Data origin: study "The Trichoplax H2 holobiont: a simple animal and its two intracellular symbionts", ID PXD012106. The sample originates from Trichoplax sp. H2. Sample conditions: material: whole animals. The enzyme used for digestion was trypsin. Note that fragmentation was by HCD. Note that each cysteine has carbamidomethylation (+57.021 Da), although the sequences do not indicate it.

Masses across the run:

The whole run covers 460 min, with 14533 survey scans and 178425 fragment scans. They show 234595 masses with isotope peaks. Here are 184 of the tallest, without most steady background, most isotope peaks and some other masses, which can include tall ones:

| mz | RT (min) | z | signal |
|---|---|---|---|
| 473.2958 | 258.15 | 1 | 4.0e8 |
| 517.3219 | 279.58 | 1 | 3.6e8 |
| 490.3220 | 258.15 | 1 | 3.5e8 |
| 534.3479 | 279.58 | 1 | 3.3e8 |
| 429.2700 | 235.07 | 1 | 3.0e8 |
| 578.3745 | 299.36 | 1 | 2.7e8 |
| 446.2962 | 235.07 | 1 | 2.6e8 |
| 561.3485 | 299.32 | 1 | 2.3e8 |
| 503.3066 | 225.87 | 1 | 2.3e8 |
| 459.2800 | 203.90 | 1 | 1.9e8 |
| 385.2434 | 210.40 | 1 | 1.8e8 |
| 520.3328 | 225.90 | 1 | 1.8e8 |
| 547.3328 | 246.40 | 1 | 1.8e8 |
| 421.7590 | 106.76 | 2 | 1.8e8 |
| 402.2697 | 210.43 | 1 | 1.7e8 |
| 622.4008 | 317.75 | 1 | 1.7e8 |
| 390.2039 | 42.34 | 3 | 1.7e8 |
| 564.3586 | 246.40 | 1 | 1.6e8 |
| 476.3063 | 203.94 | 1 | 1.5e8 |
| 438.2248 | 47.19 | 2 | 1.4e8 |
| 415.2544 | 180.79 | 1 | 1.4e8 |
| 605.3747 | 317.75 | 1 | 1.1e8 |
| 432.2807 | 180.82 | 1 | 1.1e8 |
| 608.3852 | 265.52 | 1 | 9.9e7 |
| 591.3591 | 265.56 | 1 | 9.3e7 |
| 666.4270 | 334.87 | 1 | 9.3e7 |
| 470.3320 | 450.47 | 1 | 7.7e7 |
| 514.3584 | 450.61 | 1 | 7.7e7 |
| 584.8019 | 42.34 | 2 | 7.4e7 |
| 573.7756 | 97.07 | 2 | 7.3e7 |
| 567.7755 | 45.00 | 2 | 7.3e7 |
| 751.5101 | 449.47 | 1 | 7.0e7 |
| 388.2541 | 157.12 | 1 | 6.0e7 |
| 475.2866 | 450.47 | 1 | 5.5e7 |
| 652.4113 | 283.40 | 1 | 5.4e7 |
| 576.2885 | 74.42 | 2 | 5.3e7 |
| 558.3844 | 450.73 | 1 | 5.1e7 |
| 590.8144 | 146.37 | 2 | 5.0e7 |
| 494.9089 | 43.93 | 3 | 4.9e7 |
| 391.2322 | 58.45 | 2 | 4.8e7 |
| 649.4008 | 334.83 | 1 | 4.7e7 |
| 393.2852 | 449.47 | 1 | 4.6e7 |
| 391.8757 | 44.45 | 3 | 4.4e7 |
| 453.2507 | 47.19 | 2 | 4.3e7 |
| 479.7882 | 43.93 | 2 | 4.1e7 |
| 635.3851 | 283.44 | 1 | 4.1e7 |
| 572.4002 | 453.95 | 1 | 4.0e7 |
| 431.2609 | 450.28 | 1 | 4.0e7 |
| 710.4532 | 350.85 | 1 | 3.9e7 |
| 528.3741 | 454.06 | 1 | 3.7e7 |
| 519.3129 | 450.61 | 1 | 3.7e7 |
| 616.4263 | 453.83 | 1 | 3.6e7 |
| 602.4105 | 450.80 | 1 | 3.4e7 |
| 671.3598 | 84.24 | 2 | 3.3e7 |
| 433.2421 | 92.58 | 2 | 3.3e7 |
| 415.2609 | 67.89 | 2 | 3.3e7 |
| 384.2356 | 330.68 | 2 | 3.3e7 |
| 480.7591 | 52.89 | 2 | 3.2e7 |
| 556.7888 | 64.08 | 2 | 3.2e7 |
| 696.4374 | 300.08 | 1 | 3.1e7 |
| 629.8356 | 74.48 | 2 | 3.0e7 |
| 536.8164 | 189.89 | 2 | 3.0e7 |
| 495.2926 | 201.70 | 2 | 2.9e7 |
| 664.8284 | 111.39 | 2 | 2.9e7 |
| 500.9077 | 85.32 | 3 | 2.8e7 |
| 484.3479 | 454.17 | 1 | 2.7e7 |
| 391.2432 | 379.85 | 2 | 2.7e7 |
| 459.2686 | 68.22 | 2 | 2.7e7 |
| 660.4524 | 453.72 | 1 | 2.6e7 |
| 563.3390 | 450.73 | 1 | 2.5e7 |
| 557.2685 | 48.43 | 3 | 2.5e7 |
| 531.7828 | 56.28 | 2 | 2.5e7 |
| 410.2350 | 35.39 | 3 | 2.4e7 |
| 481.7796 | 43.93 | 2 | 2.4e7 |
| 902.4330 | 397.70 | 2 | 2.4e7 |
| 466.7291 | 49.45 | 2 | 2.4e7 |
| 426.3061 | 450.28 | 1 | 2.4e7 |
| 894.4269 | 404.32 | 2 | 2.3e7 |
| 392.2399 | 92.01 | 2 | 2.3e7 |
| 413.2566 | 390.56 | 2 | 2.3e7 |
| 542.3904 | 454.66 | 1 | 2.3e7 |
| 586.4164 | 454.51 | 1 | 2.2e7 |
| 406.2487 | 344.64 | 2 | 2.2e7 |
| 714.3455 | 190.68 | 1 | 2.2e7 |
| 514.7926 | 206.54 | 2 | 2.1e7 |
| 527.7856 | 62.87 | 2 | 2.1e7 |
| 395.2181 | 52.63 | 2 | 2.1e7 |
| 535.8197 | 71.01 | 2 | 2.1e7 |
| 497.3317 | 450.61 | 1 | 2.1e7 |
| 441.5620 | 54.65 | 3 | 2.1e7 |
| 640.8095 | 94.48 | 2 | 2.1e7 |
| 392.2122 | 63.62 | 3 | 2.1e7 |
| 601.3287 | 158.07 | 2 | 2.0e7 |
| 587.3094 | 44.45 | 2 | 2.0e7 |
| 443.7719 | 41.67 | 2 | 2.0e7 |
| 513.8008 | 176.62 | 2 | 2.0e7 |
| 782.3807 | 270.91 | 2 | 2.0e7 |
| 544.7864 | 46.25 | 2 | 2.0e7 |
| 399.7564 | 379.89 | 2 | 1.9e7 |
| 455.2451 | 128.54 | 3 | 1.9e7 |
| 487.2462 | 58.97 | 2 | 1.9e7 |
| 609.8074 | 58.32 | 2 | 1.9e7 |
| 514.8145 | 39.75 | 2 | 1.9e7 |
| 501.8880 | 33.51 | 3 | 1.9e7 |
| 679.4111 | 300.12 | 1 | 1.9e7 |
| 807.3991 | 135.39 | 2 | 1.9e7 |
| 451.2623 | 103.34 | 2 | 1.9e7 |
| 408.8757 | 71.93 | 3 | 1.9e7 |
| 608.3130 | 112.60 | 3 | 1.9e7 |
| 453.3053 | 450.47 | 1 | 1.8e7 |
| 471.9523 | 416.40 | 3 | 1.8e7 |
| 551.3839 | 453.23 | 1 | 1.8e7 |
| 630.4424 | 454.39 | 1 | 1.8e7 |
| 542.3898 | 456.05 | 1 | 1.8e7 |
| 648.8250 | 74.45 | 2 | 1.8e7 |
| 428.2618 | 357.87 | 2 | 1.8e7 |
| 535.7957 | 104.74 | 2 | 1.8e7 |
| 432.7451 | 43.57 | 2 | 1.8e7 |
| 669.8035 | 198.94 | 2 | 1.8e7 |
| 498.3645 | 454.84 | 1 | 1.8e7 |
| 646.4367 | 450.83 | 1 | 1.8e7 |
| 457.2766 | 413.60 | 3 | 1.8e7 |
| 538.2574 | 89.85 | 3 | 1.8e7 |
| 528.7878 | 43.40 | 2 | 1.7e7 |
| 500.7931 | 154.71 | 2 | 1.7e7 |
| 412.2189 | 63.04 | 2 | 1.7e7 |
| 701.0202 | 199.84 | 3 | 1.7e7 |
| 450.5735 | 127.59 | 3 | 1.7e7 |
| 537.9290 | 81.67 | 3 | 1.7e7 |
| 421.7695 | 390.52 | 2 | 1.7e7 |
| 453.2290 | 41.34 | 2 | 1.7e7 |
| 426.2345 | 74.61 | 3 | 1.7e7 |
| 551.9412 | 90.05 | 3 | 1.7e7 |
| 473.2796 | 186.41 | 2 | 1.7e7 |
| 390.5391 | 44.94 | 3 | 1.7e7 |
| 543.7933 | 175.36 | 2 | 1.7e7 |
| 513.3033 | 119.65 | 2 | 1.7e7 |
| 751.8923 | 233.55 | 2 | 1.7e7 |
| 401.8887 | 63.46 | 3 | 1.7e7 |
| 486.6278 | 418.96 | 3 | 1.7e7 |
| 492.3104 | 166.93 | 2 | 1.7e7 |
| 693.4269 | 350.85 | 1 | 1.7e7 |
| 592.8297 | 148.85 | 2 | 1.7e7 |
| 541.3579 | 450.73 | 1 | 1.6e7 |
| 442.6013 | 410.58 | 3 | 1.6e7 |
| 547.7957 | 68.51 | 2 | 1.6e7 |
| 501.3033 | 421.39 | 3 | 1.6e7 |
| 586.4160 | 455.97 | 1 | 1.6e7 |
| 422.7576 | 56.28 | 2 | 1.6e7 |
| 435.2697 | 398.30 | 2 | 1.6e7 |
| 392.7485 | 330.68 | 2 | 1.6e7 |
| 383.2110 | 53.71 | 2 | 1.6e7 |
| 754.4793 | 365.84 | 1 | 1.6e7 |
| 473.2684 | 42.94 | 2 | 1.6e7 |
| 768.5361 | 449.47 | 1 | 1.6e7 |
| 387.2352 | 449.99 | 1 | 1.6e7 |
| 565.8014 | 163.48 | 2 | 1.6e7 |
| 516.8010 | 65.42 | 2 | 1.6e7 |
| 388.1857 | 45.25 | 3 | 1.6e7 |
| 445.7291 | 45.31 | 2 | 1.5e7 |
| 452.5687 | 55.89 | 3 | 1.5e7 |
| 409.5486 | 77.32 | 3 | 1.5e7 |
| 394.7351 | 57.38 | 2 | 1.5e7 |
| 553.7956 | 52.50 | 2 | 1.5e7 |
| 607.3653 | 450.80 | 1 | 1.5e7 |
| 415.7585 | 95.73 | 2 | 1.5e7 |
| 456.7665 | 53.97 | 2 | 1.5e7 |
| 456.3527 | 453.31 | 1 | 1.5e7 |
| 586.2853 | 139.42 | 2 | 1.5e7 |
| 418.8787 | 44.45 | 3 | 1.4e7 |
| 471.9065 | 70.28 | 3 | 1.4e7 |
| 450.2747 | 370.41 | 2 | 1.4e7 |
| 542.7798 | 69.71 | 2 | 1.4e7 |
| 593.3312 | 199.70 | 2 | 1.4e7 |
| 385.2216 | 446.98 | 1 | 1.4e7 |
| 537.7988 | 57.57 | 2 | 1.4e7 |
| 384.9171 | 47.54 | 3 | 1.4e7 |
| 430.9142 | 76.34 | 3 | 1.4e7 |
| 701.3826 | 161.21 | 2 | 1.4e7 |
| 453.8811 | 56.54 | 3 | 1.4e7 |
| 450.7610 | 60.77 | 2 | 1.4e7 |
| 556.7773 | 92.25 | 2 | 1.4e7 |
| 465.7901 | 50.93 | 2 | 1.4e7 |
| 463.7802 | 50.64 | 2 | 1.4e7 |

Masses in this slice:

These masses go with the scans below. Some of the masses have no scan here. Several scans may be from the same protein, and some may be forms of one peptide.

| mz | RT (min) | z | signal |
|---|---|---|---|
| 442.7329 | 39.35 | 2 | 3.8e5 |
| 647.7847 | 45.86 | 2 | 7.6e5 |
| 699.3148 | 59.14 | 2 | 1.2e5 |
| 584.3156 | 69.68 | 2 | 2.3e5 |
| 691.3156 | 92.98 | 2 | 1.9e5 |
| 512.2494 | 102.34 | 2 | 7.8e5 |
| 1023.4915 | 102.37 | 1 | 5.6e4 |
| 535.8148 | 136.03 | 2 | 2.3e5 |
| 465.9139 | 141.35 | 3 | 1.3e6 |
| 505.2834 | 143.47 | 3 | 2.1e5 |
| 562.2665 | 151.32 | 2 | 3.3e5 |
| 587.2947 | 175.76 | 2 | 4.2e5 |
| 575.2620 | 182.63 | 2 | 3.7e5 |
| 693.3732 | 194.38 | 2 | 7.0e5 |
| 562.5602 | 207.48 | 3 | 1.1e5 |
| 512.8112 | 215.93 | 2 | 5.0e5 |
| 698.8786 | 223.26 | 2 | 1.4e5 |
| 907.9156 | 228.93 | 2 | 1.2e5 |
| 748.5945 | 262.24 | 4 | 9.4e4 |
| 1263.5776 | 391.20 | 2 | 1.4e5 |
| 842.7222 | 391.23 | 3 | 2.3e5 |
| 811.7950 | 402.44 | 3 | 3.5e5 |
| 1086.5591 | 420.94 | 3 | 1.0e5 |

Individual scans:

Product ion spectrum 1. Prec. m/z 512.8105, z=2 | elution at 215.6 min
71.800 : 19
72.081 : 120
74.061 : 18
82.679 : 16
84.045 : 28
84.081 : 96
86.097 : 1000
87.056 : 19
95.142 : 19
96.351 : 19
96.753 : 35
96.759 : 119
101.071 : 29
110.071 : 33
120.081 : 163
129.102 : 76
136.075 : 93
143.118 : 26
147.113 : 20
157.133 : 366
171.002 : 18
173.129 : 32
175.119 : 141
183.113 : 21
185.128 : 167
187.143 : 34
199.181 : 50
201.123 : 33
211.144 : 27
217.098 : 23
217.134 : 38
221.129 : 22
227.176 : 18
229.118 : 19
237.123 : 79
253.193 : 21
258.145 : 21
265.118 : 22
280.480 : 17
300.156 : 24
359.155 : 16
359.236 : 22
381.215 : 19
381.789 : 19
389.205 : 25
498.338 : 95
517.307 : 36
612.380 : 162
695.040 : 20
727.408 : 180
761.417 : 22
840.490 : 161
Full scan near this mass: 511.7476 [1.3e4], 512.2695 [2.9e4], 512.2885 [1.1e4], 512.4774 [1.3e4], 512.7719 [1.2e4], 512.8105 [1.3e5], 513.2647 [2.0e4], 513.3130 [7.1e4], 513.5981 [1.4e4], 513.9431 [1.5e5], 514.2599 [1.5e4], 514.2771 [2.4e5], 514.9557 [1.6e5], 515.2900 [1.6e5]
Putative peptide: ALIDNPLIR (confident, 99%)
Protein: Succinate-semialdehyde dehydrogenase (TRIADDRAFT_24320, B3RUT5, Trichoplax adhaerens)
Fragment ions: 86.097 [L/I immonium], 87.056 [N immonium], 157.133 [a2], 175.119 [y1], 185.128 [b2], 199.181 [internal LI-CO], 201.123 [internal ID-CO], 211.144 [internal PL], 227.176 [internal LI], 229.118 [internal ID], 498.338 [y4], 612.380 [y5], 727.408 [y6], 840.490 [y7]

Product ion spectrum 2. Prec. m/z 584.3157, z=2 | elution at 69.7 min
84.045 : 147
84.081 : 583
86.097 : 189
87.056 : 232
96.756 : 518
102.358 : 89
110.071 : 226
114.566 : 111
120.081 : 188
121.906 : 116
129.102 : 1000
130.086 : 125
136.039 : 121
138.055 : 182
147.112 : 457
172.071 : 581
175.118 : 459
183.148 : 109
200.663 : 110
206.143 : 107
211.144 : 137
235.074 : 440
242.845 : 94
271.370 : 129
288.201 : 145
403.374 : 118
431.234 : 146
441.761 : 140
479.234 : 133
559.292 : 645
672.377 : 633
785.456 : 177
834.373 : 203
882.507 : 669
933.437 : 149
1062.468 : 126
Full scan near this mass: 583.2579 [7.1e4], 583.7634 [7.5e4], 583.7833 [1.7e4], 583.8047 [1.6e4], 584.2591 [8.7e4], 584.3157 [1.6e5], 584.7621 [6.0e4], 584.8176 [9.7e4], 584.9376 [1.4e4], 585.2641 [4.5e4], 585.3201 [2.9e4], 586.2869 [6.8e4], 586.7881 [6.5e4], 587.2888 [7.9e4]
Putative peptide: GNNPLIQQQR (confident, 99%)
Protein: Leucine-rich repeat-containing protein 34 (TRIADDRAFT_57724, B3S086, Trichoplax adhaerens)
Fragment ions: 84.045 [Q-NH3 immonium], 86.097 [L/I immonium], 87.056 [N immonium], 172.071 [b2], 175.118 [y1], 431.234 [y3], 441.761 [y7²⁺], 559.292 [y4], 672.377 [y5], 785.456 [y6], 882.507 [y7]

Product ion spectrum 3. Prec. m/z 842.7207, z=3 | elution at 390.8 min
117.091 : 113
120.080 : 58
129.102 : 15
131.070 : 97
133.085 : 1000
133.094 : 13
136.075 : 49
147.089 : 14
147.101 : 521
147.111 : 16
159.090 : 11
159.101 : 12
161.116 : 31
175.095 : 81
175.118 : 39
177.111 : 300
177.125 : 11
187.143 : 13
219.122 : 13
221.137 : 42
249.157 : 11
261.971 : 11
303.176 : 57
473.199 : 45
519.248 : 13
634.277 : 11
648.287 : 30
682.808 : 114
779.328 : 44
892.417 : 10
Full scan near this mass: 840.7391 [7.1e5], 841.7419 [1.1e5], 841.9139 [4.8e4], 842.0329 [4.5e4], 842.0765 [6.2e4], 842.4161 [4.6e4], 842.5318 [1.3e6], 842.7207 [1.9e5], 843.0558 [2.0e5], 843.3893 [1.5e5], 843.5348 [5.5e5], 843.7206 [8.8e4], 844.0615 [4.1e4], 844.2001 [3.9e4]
Putative peptide: YLADWIVDGEPPYDLMETDGAR (fairly confident, 90%)
Protein: Dimethylglycine dehydrogenase (TRIADDRAFT_54121, B3RR61, Trichoplax adhaerens)
Fragment ions: 136.075 [Y immonium], 159.090 [W immonium], 175.118 [y1], 249.157 [a2], 303.176 [y3], 519.248 [y5], 634.277 [y11²⁺], 648.287 [y6], 682.808 [y12²⁺], 779.328 [y7], 892.417 [y8]

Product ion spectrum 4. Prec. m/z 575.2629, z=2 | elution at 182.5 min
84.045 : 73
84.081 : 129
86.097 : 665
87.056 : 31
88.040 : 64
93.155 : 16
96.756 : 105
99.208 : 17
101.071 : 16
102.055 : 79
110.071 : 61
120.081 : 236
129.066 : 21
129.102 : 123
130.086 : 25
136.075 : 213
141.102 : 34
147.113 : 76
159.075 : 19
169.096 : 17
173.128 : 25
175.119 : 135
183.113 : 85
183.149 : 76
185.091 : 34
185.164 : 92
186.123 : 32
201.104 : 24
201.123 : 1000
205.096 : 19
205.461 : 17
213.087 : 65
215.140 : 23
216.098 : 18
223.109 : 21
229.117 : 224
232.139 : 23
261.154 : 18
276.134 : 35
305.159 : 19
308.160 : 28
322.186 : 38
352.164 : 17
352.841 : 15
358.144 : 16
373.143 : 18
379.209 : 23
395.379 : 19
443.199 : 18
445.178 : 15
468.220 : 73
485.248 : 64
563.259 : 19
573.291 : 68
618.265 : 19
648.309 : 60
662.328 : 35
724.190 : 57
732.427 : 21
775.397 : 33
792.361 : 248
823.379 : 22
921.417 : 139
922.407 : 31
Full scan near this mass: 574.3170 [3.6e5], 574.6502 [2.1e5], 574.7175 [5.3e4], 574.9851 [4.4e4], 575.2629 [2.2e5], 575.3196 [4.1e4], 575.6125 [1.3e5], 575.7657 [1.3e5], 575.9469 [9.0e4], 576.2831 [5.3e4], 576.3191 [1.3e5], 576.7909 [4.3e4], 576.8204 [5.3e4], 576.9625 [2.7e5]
Putative peptide: DLEGSYYFR (confident, 99%)
Protein: Dimethylglycine dehydrogenase (TRIADDRAFT_54121, B3RR61, Trichoplax adhaerens)
Fragment ions: 84.045 [E-H2O immonium], 86.097 [L/I immonium], 88.040 [a1], 102.055 [E immonium], 120.081 [F immonium], 136.075 [Y immonium], 175.119 [y1], 201.123 [a2], 229.117 [b2], 305.159 [y2-NH3], 322.186 [y2], 468.220 [y3-NH3], 485.248 [y3], 648.309 [y4], 792.361 [y6], 921.417 [y7]

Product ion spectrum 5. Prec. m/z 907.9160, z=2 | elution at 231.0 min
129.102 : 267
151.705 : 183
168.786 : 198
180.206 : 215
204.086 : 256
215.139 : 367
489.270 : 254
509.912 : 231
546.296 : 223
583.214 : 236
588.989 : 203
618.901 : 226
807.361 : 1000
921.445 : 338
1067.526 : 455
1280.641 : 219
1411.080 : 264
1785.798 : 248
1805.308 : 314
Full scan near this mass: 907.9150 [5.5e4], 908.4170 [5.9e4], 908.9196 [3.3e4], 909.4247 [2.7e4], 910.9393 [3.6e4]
Putative peptide: LEEDNFFLTCGAAAEK (fairly confident, 90%)
Protein: Dimethylglycine dehydrogenase (TRIADDRAFT_54121, B3RR61, Trichoplax adhaerens)
Fragment ions: 129.102 [y1-H2O], 215.139 [a2], 489.270 [y5], 546.296 [y6], 807.361 [y8], 1067.526 [y10]

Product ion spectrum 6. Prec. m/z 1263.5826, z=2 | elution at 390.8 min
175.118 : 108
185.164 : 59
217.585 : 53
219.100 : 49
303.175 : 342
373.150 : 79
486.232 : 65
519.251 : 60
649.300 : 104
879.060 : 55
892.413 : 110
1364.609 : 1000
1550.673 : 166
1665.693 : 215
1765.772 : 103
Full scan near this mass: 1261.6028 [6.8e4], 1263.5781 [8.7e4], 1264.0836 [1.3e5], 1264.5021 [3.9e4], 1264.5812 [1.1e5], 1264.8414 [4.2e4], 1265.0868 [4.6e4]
The same neutral mass as scan 3, in a different charge state and at about the same time. The peaks in common include that scan's y1, y3, y5 and y8.
Putative peptide: YLADWIVDGEPPYDLMETDGAR (fairly confident, 90%)
Protein: Dimethylglycine dehydrogenase (TRIADDRAFT_54121, B3RR61, Trichoplax adhaerens)
Fragment ions: 175.118 [y1], 303.175 [y3], 373.150 [internal ADW], 486.232 [internal LADW], 519.251 [y5], 649.300 [b5], 892.413 [y8], 1364.609 [y12], 1550.673 [y14], 1665.693 [y15]

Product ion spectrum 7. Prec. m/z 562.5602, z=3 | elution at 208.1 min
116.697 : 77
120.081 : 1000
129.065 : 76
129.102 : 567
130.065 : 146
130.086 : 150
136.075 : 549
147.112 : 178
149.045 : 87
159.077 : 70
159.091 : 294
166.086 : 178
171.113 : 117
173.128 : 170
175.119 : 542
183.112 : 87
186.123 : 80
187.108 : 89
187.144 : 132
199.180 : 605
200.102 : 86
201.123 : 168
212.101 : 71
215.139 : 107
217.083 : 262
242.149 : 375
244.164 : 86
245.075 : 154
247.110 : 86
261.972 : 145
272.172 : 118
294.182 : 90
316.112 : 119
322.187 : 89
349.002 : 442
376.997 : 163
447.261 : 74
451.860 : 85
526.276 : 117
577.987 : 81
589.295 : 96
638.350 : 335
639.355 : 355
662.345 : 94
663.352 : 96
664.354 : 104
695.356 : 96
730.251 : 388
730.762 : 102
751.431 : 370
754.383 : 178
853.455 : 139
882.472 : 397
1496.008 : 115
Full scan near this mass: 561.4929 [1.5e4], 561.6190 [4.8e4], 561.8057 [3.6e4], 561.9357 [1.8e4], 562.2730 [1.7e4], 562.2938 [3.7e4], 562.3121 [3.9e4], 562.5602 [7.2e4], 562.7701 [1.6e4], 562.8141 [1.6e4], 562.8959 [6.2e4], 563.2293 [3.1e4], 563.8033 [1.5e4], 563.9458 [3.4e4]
Putative peptide: unknown

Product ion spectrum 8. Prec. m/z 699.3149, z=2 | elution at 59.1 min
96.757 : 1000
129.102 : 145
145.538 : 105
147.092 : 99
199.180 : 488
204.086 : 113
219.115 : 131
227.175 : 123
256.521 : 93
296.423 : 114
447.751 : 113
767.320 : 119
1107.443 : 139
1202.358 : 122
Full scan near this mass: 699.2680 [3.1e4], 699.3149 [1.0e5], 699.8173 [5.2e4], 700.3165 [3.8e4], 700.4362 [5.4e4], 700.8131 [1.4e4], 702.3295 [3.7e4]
Putative peptide: LLM(+15.99)EQCAQTCK (tentative, 60%)
Protein: Succinate-semialdehyde dehydrogenase (TRIADDRAFT_24320, B3RUT5, Trichoplax adhaerens), if the peptide is right
Fragment ions: 129.102 [y1-H2O], 199.180 [a2], 227.175 [b2], 767.320 [y6]

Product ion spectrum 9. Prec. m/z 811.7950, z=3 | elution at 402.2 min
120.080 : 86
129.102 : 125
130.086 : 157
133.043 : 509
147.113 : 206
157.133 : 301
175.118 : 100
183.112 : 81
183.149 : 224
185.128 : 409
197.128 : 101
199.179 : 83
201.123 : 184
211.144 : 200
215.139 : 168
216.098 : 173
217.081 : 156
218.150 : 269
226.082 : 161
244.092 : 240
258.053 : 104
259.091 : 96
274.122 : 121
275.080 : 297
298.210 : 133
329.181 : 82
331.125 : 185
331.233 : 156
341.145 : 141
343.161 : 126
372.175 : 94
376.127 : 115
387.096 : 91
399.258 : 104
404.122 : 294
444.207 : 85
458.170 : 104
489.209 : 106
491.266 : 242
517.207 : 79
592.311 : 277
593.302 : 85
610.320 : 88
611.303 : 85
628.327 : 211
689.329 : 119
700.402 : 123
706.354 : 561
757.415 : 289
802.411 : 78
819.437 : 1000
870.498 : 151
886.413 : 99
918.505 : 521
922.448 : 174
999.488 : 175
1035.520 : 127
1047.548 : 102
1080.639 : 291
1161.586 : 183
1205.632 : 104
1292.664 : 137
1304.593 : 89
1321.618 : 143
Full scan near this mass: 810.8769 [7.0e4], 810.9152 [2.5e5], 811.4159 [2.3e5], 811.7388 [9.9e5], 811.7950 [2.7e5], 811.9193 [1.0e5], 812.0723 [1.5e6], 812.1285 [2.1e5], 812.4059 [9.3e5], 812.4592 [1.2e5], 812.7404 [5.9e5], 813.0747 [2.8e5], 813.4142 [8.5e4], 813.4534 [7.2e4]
Putative peptide: LISGPITFAPENIPLIGPVSELR (tentative, 60%)
Protein: Dimethylglycine dehydrogenase (TRIADDRAFT_54121, B3RR61, Trichoplax adhaerens), if the peptide is right
Fragment ions: 120.080 [F immonium], 175.118 [y1], 199.179 [a2], 700.402 [y6], 757.415 [y7], 870.498 [y8], 918.505 [y17-NH3²⁺], 1080.639 [y10]
Probably co-isolated: LAITNDLEEICNEVLNTCLAK, 3+, precursor 811.74. Ions: 147.113 [y1], 185.128 [b2], 218.150 [y2], 298.210 [b3], 331.233 [y3], 399.258 [b4], 491.266 [y4], 592.311 [y5], 628.327 [b6], 706.354 [y6], 819.437 [y7], 1047.548 [y9], 1161.586 [y10], 1321.618 [y11]

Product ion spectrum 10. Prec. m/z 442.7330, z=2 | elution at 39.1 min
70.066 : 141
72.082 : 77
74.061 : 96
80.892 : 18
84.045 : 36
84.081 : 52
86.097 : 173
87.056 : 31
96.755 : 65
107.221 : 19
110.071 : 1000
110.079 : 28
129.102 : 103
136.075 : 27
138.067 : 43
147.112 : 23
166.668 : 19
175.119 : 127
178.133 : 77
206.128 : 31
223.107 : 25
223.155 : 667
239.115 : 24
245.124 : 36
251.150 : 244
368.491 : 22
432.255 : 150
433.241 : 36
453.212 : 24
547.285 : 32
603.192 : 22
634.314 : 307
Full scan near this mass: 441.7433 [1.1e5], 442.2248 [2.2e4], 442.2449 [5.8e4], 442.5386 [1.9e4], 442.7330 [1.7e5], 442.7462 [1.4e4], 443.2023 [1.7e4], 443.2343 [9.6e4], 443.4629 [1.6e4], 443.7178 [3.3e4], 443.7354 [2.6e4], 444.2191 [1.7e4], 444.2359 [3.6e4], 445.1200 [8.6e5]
Putative peptide: HISDAVSR (confident, 98%)
Protein: Succinate-semialdehyde dehydrogenase (TRIADDRAFT_24320, B3RUT5, Trichoplax adhaerens)
Fragment ions: 72.082 [V immonium], 86.097 [L/I immonium], 110.071 [H immonium], 175.119 [y1], 223.155 [a2], 245.124 [y2-NH3], 251.150 [b2], 432.255 [y4], 453.212 [b4], 547.285 [y5], 634.314 [y6]

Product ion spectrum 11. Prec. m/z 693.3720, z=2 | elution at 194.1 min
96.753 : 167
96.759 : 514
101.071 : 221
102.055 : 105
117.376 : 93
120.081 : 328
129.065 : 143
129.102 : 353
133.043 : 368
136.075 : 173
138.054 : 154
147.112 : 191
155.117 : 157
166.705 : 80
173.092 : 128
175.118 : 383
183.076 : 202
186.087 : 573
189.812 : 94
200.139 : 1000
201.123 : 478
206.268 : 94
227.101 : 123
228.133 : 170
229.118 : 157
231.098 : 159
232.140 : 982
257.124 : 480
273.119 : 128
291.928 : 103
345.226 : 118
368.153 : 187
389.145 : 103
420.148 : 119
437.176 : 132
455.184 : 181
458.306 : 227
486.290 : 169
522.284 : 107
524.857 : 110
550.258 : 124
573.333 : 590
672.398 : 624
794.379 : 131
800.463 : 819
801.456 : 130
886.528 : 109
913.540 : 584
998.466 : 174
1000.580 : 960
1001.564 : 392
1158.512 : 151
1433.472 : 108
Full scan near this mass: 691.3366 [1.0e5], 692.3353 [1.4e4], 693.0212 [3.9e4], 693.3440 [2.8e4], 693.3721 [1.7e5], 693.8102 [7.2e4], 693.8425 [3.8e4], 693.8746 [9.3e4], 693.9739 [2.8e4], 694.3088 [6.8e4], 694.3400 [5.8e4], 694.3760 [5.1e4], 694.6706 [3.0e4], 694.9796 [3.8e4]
Putative peptide: EAGQSLQVDLIGR (confident, 99%)
Protein: Dimethylglycine dehydrogenase (TRIADDRAFT_54121, B3RR61, Trichoplax adhaerens)
Fragment ions: 101.071 [Q immonium], 102.055 [a1], 129.065 [internal AG], 173.092 [a2], 175.118 [y1], 183.076 [b2-H2O], 186.087 [internal GQ], 200.139 [internal QV-CO], 201.123 [internal SL], 228.133 [internal QV], 229.118 [internal DL], 232.140 [y2], 257.124 [internal AGQ], 273.119 [internal GQS], 345.226 [y3], 368.153 [b4-H2O], 455.184 [b5-H2O], 458.306 [y4], 573.333 [y5], 672.398 [y6], 800.463 [y7], 913.540 [y8], 1000.580 [y9]

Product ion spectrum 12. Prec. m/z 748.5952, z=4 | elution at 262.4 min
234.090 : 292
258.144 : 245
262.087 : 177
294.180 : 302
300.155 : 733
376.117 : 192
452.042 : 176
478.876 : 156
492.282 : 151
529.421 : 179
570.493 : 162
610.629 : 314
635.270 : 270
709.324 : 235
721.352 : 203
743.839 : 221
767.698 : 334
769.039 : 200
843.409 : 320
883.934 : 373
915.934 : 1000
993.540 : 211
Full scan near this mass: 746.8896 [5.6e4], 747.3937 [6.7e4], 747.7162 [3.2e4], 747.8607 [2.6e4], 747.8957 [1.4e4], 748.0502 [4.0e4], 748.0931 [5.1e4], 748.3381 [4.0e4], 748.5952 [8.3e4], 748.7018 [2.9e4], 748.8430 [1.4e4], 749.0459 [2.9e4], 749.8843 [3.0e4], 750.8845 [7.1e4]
Putative peptide: not identified

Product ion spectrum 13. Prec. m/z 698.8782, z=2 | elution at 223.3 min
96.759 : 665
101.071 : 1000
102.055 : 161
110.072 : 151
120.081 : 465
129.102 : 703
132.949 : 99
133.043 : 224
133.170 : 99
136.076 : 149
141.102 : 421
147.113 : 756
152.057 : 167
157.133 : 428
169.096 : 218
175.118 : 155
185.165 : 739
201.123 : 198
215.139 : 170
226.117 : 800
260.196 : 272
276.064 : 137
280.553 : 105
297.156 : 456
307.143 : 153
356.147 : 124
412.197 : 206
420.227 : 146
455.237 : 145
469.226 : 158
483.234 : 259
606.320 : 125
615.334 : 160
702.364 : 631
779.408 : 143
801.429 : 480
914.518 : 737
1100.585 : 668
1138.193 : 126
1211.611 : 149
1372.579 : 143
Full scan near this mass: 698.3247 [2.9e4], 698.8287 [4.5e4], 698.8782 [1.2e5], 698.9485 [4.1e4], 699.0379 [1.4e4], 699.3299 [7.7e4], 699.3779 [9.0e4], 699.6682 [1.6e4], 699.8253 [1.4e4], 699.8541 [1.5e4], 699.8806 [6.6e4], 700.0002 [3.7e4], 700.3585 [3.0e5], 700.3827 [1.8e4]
Putative peptide: APQWIVSPEEIK (confident, 99%)
Protein: Dimethylglycine dehydrogenase (TRIADDRAFT_54121, B3RR61, Trichoplax adhaerens)
Fragment ions: 101.071 [Q immonium], 102.055 [E immonium], 129.102 [y1-H2O], 141.102 [a2], 147.113 [y1], 169.096 [b2], 226.117 [internal PQ], 260.196 [y2], 297.156 [b3], 356.147 [internal PEE], 412.197 [internal PQW], 455.237 [a4], 469.226 [internal PEEI], 483.234 [b4], 606.320 [y10-NH3²⁺], 615.334 [y5], 702.364 [y6], 801.429 [y7], 914.518 [y8], 1100.585 [y9]

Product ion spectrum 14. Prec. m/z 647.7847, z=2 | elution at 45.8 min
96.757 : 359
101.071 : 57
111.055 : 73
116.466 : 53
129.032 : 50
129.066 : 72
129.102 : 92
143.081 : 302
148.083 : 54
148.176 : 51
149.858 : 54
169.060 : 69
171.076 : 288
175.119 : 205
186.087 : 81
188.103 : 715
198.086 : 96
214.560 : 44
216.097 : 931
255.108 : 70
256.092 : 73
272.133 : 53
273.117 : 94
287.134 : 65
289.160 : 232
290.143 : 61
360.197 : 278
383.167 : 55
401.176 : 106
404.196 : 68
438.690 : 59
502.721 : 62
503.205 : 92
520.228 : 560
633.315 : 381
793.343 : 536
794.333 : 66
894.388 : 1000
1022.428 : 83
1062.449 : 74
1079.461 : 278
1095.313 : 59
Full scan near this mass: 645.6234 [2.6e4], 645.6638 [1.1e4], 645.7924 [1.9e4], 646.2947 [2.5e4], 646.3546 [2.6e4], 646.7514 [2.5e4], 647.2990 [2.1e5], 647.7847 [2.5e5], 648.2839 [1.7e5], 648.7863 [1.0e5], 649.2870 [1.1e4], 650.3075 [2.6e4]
Putative peptide: NTGQTCICANR (confident, 99%)
Protein: Succinate-semialdehyde dehydrogenase (TRIADDRAFT_24320, B3RUT5, Trichoplax adhaerens)
Fragment ions: 101.071 [Q immonium], 175.119 [y1], 186.087 [internal GQ], 188.103 [a2], 198.086 [b2-H2O], 216.097 [b2], 255.108 [b3-H2O], 256.092 [b3-NH3], 272.133 [y2-NH3], 273.117 [b3], 287.134 [internal TGQ], 289.160 [y2], 360.197 [y3], 383.167 [b4-H2O], 401.176 [b4], 438.690 [y7-H2O²⁺], 502.721 [y8-H2O²⁺], 503.205 [y4-NH3], 520.228 [y4], 633.315 [y5], 793.343 [y6], 894.388 [y7], 1062.449 [y9-NH3], 1079.461 [y9]

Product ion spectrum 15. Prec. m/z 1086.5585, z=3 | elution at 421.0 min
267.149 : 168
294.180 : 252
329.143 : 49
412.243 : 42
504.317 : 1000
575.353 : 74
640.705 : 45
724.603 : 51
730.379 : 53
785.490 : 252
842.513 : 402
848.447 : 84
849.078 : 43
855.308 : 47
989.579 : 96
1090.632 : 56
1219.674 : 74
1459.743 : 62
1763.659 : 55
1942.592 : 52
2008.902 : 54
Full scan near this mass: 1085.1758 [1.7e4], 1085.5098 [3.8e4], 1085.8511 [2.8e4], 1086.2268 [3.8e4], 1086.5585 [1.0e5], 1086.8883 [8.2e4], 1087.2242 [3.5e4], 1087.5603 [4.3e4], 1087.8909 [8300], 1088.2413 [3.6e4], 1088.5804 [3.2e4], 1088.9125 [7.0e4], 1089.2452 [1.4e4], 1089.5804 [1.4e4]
Putative peptide: FFEPTLITGVTSDMAVAQEETFGPLAPLFK with an M+1 precursor (fairly confident, 90%)
Protein: Succinate-semialdehyde dehydrogenase (TRIADDRAFT_24320, B3RUT5, Trichoplax adhaerens)
Fragment ions: 267.149 [a2], 294.180 [y2], 329.143 [internal AQE], 504.317 [y4], 575.353 [y5], 730.379 [y13-NH3²⁺], 785.490 [y7], 842.513 [y8], 848.447 [b7], 989.579 [y9], 1090.632 [y10], 1219.674 [y11], 1459.743 [y13-NH3]

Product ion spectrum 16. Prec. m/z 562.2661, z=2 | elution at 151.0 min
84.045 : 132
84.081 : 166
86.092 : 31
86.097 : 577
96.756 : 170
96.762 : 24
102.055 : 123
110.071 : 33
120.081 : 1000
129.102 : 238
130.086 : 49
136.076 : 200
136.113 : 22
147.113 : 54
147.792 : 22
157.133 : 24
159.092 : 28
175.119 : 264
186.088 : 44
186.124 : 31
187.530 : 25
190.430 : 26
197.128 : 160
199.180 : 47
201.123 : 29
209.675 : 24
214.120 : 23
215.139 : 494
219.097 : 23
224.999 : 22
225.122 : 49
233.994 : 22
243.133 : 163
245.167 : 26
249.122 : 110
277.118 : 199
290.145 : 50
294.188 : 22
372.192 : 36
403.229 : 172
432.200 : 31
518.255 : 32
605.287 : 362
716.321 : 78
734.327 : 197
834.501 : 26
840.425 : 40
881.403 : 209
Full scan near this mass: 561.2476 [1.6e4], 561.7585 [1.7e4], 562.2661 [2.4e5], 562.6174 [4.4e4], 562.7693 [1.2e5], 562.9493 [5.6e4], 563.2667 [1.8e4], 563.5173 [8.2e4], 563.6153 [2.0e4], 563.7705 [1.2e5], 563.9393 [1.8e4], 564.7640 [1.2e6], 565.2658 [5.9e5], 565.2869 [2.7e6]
Putative peptide: ELFESDIDR (confident, 99%)
Protein: Dimethylglycine dehydrogenase (TRIADDRAFT_54121, B3RR61, Trichoplax adhaerens)
Fragment ions: 84.045 [E-H2O immonium], 86.097 [L/I immonium], 102.055 [a1], 120.081 [F immonium], 175.119 [y1], 215.139 [a2], 225.122 [b2-H2O], 243.133 [b2], 249.122 [internal FE-CO], 277.118 [internal FE], 290.145 [y2], 372.192 [b3-H2O], 403.229 [y3], 432.200 [y7-H2O²⁺], 518.255 [y4], 605.287 [y5], 716.321 [y6-H2O], 734.327 [y6], 881.403 [y7]

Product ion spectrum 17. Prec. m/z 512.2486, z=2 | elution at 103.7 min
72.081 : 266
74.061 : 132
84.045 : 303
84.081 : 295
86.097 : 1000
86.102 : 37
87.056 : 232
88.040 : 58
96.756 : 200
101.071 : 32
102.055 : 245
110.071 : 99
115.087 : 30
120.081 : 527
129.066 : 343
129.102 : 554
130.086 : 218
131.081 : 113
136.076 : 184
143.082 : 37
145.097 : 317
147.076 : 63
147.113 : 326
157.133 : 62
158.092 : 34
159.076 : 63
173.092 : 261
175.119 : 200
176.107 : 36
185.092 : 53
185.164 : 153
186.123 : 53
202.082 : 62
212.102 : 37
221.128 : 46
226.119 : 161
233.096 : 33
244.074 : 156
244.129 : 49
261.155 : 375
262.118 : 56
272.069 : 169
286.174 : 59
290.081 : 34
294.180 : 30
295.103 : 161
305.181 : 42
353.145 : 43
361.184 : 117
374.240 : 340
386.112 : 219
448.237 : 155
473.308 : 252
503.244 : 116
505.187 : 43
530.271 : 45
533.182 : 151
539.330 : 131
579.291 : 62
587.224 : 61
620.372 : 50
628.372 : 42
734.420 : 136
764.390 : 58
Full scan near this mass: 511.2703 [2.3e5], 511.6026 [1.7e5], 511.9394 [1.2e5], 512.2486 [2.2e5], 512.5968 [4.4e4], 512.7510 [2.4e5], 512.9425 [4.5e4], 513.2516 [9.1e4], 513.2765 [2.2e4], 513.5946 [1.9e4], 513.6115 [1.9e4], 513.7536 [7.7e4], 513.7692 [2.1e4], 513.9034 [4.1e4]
Putative peptide: ECNFVLNK (confident, 99%)
Protein: Dimethylglycine dehydrogenase (TRIADDRAFT_54121, B3RR61, Trichoplax adhaerens)
Fragment ions: 72.081 [V immonium], 84.045 [E-H2O immonium], 84.081 [K-NH3 immonium], 86.097 [L/I immonium], 87.056 [N immonium], 102.055 [a1], 120.081 [F immonium], 129.102 [y1-H2O], 130.086 [y1-NH3], 147.113 [y1], 244.129 [y2-NH3], 261.155 [y2], 262.118 [internal NF], 272.069 [b2-H2O], 290.081 [b2], 361.184 [internal NFV], 374.240 [y3], 386.112 [b3-H2O], 473.308 [y4], 503.244 [p-H2O²⁺], 533.182 [b4-H2O], 620.372 [y5], 734.420 [y6]

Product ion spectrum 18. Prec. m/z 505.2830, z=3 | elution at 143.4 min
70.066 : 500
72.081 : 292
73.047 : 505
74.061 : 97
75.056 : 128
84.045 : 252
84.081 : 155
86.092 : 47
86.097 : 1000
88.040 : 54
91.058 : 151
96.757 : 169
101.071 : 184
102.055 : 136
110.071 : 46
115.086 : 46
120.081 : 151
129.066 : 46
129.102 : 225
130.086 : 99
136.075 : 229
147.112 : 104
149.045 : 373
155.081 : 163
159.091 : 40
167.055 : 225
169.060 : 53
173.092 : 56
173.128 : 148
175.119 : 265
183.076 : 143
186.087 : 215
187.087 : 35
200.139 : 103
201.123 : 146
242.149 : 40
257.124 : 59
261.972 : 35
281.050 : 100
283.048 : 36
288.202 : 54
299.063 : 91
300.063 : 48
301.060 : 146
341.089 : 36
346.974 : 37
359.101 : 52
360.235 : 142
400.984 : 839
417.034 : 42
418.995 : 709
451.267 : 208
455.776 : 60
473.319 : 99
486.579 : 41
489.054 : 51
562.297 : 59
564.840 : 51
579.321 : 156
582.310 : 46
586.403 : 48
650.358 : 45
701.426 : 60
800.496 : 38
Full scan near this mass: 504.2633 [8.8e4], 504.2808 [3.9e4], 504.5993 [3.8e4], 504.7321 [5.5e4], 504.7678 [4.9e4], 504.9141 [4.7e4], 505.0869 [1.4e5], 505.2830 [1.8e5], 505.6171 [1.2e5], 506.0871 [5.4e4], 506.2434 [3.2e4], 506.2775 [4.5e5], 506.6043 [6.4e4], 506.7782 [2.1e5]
Compared with scan 11, this peptide measures about 128.10 Da heavier. Moved by the same mass: that scan's y2 to 360.235 (y3 here), y3 to 473.319 (y4 here), y4 to 586.403 (y5 here), y5 to 701.426 (y6 here), y6 to 800.496 (y7 here).
Putative peptide: EAGQSLQVDLIGRK (confident, 99%)
Protein: Dimethylglycine dehydrogenase (TRIADDRAFT_54121, B3RR61, Trichoplax adhaerens)
Fragment ions: 72.081 [V immonium], 74.061 [y1²⁺], 84.045 [E-H2O immonium], 84.081 [K-NH3 immonium], 86.097 [L/I immonium], 88.040 [D immonium], 101.071 [Q immonium], 102.055 [a1], 129.102 [y1-H2O], 130.086 [y1-NH3], 147.112 [y1], 173.092 [a2], 183.076 [b2-H2O], 257.124 [internal AGQ], 360.235 [y3], 455.776 [y8-H2O²⁺], 473.319 [y4], 564.840 [y10²⁺], 586.403 [y5], 701.426 [y6], 800.496 [y7]

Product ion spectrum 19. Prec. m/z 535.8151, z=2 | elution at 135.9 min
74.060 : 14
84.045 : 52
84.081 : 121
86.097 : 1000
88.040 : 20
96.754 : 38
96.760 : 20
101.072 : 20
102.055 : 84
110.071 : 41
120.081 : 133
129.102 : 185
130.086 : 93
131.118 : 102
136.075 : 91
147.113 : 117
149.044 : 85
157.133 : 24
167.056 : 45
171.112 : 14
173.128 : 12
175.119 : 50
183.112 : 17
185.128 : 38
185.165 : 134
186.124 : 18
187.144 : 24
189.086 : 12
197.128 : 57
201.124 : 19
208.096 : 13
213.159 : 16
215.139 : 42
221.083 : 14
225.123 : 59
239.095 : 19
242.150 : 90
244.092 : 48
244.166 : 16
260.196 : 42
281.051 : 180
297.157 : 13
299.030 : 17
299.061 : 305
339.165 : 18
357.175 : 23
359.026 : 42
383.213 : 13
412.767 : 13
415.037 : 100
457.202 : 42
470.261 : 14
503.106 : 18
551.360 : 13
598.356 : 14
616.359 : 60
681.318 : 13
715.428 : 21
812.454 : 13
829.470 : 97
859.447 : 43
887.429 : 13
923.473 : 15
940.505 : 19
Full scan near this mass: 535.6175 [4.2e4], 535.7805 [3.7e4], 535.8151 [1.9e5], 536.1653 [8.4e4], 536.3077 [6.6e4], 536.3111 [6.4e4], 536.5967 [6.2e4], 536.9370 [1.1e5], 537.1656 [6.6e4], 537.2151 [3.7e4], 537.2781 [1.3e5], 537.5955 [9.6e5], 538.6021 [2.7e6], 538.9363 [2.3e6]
Putative peptide: IQNVNEILK (confident, 99%)
Protein: Calponin-homology (CH) domain-containing protein (TRIADDRAFT_60013, B3S726, Trichoplax adhaerens)
Fragment ions: 84.045 [E-H2O immonium], 84.081 [K-NH3 immonium], 86.097 [L/I immonium], 101.072 [Q immonium], 102.055 [E immonium], 129.102 [y1-H2O], 130.086 [y1-NH3], 147.113 [y1], 225.123 [b2-NH3], 242.150 [b2], 244.092 [internal NE], 260.196 [y2], 339.165 [b3-NH3], 357.175 [internal NEI], 457.202 [internal NVNE], 470.261 [y8-H2O²⁺], 598.356 [y5-H2O], 616.359 [y5], 681.318 [b6-NH3], 715.428 [y6], 812.454 [y7-NH3], 829.470 [y7], 940.505 [y8-NH3]

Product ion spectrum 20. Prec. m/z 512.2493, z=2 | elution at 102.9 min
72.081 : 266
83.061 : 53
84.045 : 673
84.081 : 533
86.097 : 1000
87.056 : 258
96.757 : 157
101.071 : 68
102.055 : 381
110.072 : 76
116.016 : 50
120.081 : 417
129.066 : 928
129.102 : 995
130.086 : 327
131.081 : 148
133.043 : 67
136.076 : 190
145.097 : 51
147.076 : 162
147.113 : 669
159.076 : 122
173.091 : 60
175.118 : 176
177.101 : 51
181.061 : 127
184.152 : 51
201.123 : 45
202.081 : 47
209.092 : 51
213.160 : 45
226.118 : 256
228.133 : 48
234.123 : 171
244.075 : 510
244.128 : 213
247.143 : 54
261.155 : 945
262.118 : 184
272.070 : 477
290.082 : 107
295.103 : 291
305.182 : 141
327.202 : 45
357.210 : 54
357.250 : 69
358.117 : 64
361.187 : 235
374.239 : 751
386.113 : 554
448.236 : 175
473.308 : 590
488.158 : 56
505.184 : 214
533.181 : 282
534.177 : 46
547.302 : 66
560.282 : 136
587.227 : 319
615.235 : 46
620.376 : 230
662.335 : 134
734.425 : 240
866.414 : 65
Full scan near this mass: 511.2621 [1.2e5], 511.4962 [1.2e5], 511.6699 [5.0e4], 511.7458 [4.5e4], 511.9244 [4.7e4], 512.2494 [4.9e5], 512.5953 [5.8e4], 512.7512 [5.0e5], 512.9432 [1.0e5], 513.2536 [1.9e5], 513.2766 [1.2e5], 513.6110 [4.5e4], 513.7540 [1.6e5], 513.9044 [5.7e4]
Same precursor as scan 17. Recurring here: scan 17's b2, y1, y2, y3, y4, y5 and y6.
Putative peptide: ECNFVLNK (confident, 99%)
Protein: Dimethylglycine dehydrogenase (TRIADDRAFT_54121, B3RR61, Trichoplax adhaerens)
Fragment ions: 72.081 [V immonium], 84.045 [E-H2O immonium], 84.081 [K-NH3 immonium], 86.097 [L/I immonium], 87.056 [N immonium], 102.055 [a1], 120.081 [F immonium], 129.102 [y1-H2O], 130.086 [y1-NH3], 133.043 [C(cam) immonium], 147.113 [y1], 213.160 [internal VL], 228.133 [internal LN], 234.123 [internal NF-CO], 244.128 [y2-NH3], 247.143 [internal FV], 261.155 [y2], 262.118 [internal NF], 272.070 [b2-H2O], 290.082 [b2], 327.202 [internal VLN], 357.210 [y3-NH3], 361.187 [internal NFV], 374.239 [y3], 386.113 [b3-H2O], 473.308 [y4], 533.181 [b4-H2O], 620.376 [y5], 734.425 [y6]

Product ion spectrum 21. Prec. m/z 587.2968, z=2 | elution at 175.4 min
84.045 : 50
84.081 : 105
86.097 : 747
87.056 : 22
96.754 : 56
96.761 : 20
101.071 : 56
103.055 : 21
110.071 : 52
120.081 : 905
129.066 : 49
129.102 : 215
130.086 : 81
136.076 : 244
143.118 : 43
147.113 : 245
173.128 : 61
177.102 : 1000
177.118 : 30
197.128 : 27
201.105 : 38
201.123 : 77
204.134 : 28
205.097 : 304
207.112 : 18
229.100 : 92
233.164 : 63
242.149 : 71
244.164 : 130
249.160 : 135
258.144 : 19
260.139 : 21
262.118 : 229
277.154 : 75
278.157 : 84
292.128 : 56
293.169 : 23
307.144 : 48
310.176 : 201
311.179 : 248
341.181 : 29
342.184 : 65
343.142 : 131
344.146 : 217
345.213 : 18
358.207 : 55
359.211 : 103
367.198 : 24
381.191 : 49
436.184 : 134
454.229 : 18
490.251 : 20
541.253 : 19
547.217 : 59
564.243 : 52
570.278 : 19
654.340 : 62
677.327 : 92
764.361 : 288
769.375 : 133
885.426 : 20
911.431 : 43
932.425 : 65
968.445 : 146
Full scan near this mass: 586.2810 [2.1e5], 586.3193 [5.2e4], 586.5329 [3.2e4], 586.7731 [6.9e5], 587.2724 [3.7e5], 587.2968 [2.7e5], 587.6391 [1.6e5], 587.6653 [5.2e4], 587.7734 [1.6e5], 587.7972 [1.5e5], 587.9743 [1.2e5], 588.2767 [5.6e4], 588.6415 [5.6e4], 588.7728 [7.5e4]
Putative peptide: AGLYDLSSYGK (fairly confident, 90%)
Protein: Dimethylglycine dehydrogenase (TRIADDRAFT_54121, B3RR61, Trichoplax adhaerens)
Fragment ions: 84.081 [K-NH3 immonium], 86.097 [L/I immonium], 101.071 [a2], 129.066 [b2], 129.102 [y1-H2O], 130.086 [y1-NH3], 136.076 [Y immonium], 147.113 [y1], 204.134 [y2], 242.149 [b3], 367.198 [y3], 454.229 [y4], 654.340 [y6], 769.375 [y7], 932.425 [y8]
Probably co-isolated: GFGFSLQCEK, 2+, precursor 586.77. Ions: 205.097 [b2], 262.118 [b3], 436.184 [y3], 564.243 [y4], 677.327 [y5], 764.361 [y6], 911.431 [y7], 968.445 [y8]

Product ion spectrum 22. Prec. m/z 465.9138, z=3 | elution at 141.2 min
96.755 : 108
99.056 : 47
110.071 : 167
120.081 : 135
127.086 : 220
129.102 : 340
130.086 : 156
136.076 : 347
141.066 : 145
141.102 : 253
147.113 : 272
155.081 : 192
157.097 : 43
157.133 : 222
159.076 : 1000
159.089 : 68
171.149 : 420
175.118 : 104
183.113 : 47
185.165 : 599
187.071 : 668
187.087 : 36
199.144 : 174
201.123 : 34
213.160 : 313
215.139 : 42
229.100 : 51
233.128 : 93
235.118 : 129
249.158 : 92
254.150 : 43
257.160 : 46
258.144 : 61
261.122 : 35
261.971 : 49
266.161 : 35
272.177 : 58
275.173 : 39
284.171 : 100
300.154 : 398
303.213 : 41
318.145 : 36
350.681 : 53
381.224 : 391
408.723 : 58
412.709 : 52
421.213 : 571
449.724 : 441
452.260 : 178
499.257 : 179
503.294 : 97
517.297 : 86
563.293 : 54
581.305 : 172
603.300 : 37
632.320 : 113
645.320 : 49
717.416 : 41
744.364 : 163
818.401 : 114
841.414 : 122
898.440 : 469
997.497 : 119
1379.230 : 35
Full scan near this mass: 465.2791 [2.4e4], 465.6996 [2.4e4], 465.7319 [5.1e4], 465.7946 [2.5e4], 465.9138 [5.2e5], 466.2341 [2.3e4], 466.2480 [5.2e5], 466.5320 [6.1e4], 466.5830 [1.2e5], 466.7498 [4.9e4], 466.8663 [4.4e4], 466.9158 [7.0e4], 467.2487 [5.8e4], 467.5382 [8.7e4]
Putative peptide: DALVVGPYEAPHK (confident, 99%)
Protein: Dimethylglycine dehydrogenase (TRIADDRAFT_54121, B3RR61, Trichoplax adhaerens)
Fragment ions: 110.071 [H immonium], 127.086 [internal GP-CO], 129.102 [y1-H2O], 130.086 [y1-NH3], 136.076 [Y immonium], 147.113 [y1], 155.081 [internal GP], 157.097 [internal VG], 159.076 [a2], 171.149 [internal VV-CO], 185.165 [internal LV-CO], 187.071 [b2], 199.144 [internal VV], 213.160 [internal LV], 233.128 [internal PY-CO], 235.118 [internal PH], 254.150 [internal VGP], 261.122 [internal PY], 266.161 [y2-H2O], 284.171 [y2], 300.154 [b3], 318.145 [internal GPY], 381.224 [y3], 421.213 [y7²⁺], 449.724 [y8²⁺], 452.260 [y4], 499.257 [y9²⁺], 563.293 [y5-H2O], 581.305 [y5], 744.364 [y6], 841.414 [y7], 898.440 [y8]

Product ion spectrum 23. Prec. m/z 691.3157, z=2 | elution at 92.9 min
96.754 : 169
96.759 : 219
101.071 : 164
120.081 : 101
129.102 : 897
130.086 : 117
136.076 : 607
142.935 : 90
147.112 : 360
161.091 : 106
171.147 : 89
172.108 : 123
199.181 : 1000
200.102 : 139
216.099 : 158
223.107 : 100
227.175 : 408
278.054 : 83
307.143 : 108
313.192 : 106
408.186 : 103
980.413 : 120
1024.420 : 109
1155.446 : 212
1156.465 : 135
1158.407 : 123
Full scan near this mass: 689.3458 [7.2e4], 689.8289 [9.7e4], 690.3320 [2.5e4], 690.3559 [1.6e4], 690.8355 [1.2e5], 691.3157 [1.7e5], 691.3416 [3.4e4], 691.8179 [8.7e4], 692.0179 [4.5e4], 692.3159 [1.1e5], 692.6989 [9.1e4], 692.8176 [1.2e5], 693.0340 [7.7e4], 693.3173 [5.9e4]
Putative peptide: LLMEQCAQTCK (confident, 99%)
Protein: Succinate-semialdehyde dehydrogenase (TRIADDRAFT_24320, B3RUT5, Trichoplax adhaerens)
Fragment ions: 101.071 [Q immonium], 129.102 [y1-H2O], 130.086 [y1-NH3], 147.112 [y1], 172.108 [internal AQ-CO], 199.181 [a2], 200.102 [internal AQ], 227.175 [b2], 307.143 [y2], 408.186 [y3], 1024.420 [y8], 1155.446 [y9]

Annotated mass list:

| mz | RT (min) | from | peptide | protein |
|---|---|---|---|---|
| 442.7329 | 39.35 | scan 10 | HISDAVSR | Succinate-semialdehyde dehydrogenase (B3RUT5) |
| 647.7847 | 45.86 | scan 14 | NTGQTCICANR | Succinate-semialdehyde dehydrogenase (B3RUT5) |
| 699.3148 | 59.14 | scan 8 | LLM(+15.99)EQCAQTCK (uncertain) | Succinate-semialdehyde dehydrogenase (B3RUT5), if the peptide is right |
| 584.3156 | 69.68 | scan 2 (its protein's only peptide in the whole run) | GNNPLIQQQR | Leucine-rich repeat-containing protein 34 (B3S086) (rests on one peptide) |
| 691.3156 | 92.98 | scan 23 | LLMEQCAQTCK | Succinate-semialdehyde dehydrogenase (B3RUT5) |
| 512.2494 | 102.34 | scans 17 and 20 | ECNFVLNK | Dimethylglycine dehydrogenase (B3RR61) |
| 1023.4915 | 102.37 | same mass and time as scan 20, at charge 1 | ECNFVLNK | Dimethylglycine dehydrogenase (B3RR61) |
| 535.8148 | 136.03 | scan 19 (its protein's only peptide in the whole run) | IQNVNEILK | Calponin-homology (CH) domain-containing protein (B3S726) (rests on one peptide) |
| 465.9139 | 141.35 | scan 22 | DALVVGPYEAPHK | Dimethylglycine dehydrogenase (B3RR61) |
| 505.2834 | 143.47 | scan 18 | EAGQSLQVDLIGRK | Dimethylglycine dehydrogenase (B3RR61) |
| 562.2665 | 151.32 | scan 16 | ELFESDIDR | Dimethylglycine dehydrogenase (B3RR61) |
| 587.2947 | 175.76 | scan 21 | AGLYDLSSYGK | Dimethylglycine dehydrogenase (B3RR61) |
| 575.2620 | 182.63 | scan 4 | DLEGSYYFR | Dimethylglycine dehydrogenase (B3RR61) |
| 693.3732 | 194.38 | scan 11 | EAGQSLQVDLIGR | Dimethylglycine dehydrogenase (B3RR61) |
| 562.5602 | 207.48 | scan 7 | not assigned | - |
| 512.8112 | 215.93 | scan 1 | ALIDNPLIR | Succinate-semialdehyde dehydrogenase (B3RUT5) |
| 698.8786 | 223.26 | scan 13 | APQWIVSPEEIK | Dimethylglycine dehydrogenase (B3RR61) |
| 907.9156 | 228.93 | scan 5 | LEEDNFFLTCGAAAEK | Dimethylglycine dehydrogenase (B3RR61) |
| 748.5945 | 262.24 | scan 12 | not assigned | - |
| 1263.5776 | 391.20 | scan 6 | YLADWIVDGEPPYDLMETDGAR | Dimethylglycine dehydrogenase (B3RR61) |
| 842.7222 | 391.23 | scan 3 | YLADWIVDGEPPYDLMETDGAR | Dimethylglycine dehydrogenase (B3RR61) |
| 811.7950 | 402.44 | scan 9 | LISGPITFAPENIPLIGPVSELR (uncertain) | Dimethylglycine dehydrogenase (B3RR61), if the peptide is right |
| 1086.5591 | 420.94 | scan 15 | FFEPTLITGVTSDMAVAQEETFGPLAPLFK with an M+1 precursor | Succinate-semialdehyde dehydrogenase (B3RUT5) |

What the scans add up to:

- Scans 1, 10, 14, 15 and 23: 5 peptides of Succinate-semialdehyde dehydrogenase (TRIADDRAFT_24320, B3RUT5, Trichoplax adhaerens). These scans cover residues 230-238, 251-261, 295-305, 355-362 and 379-408 of its 496 residues. Scan 8 may belong here too.
- Scans 3, 4, 5, 6, 11, 13, 16, 17, 18, 20, 21 and 22: 10 peptides of Dimethylglycine dehydrogenase (TRIADDRAFT_54121, B3RR61, Trichoplax adhaerens). These scans cover residues 181-192, 315-323, 327-339, 358-366, 432-453, 544-562, 609-624 and 845-858 of its 870 residues. Scan 9 may belong here too.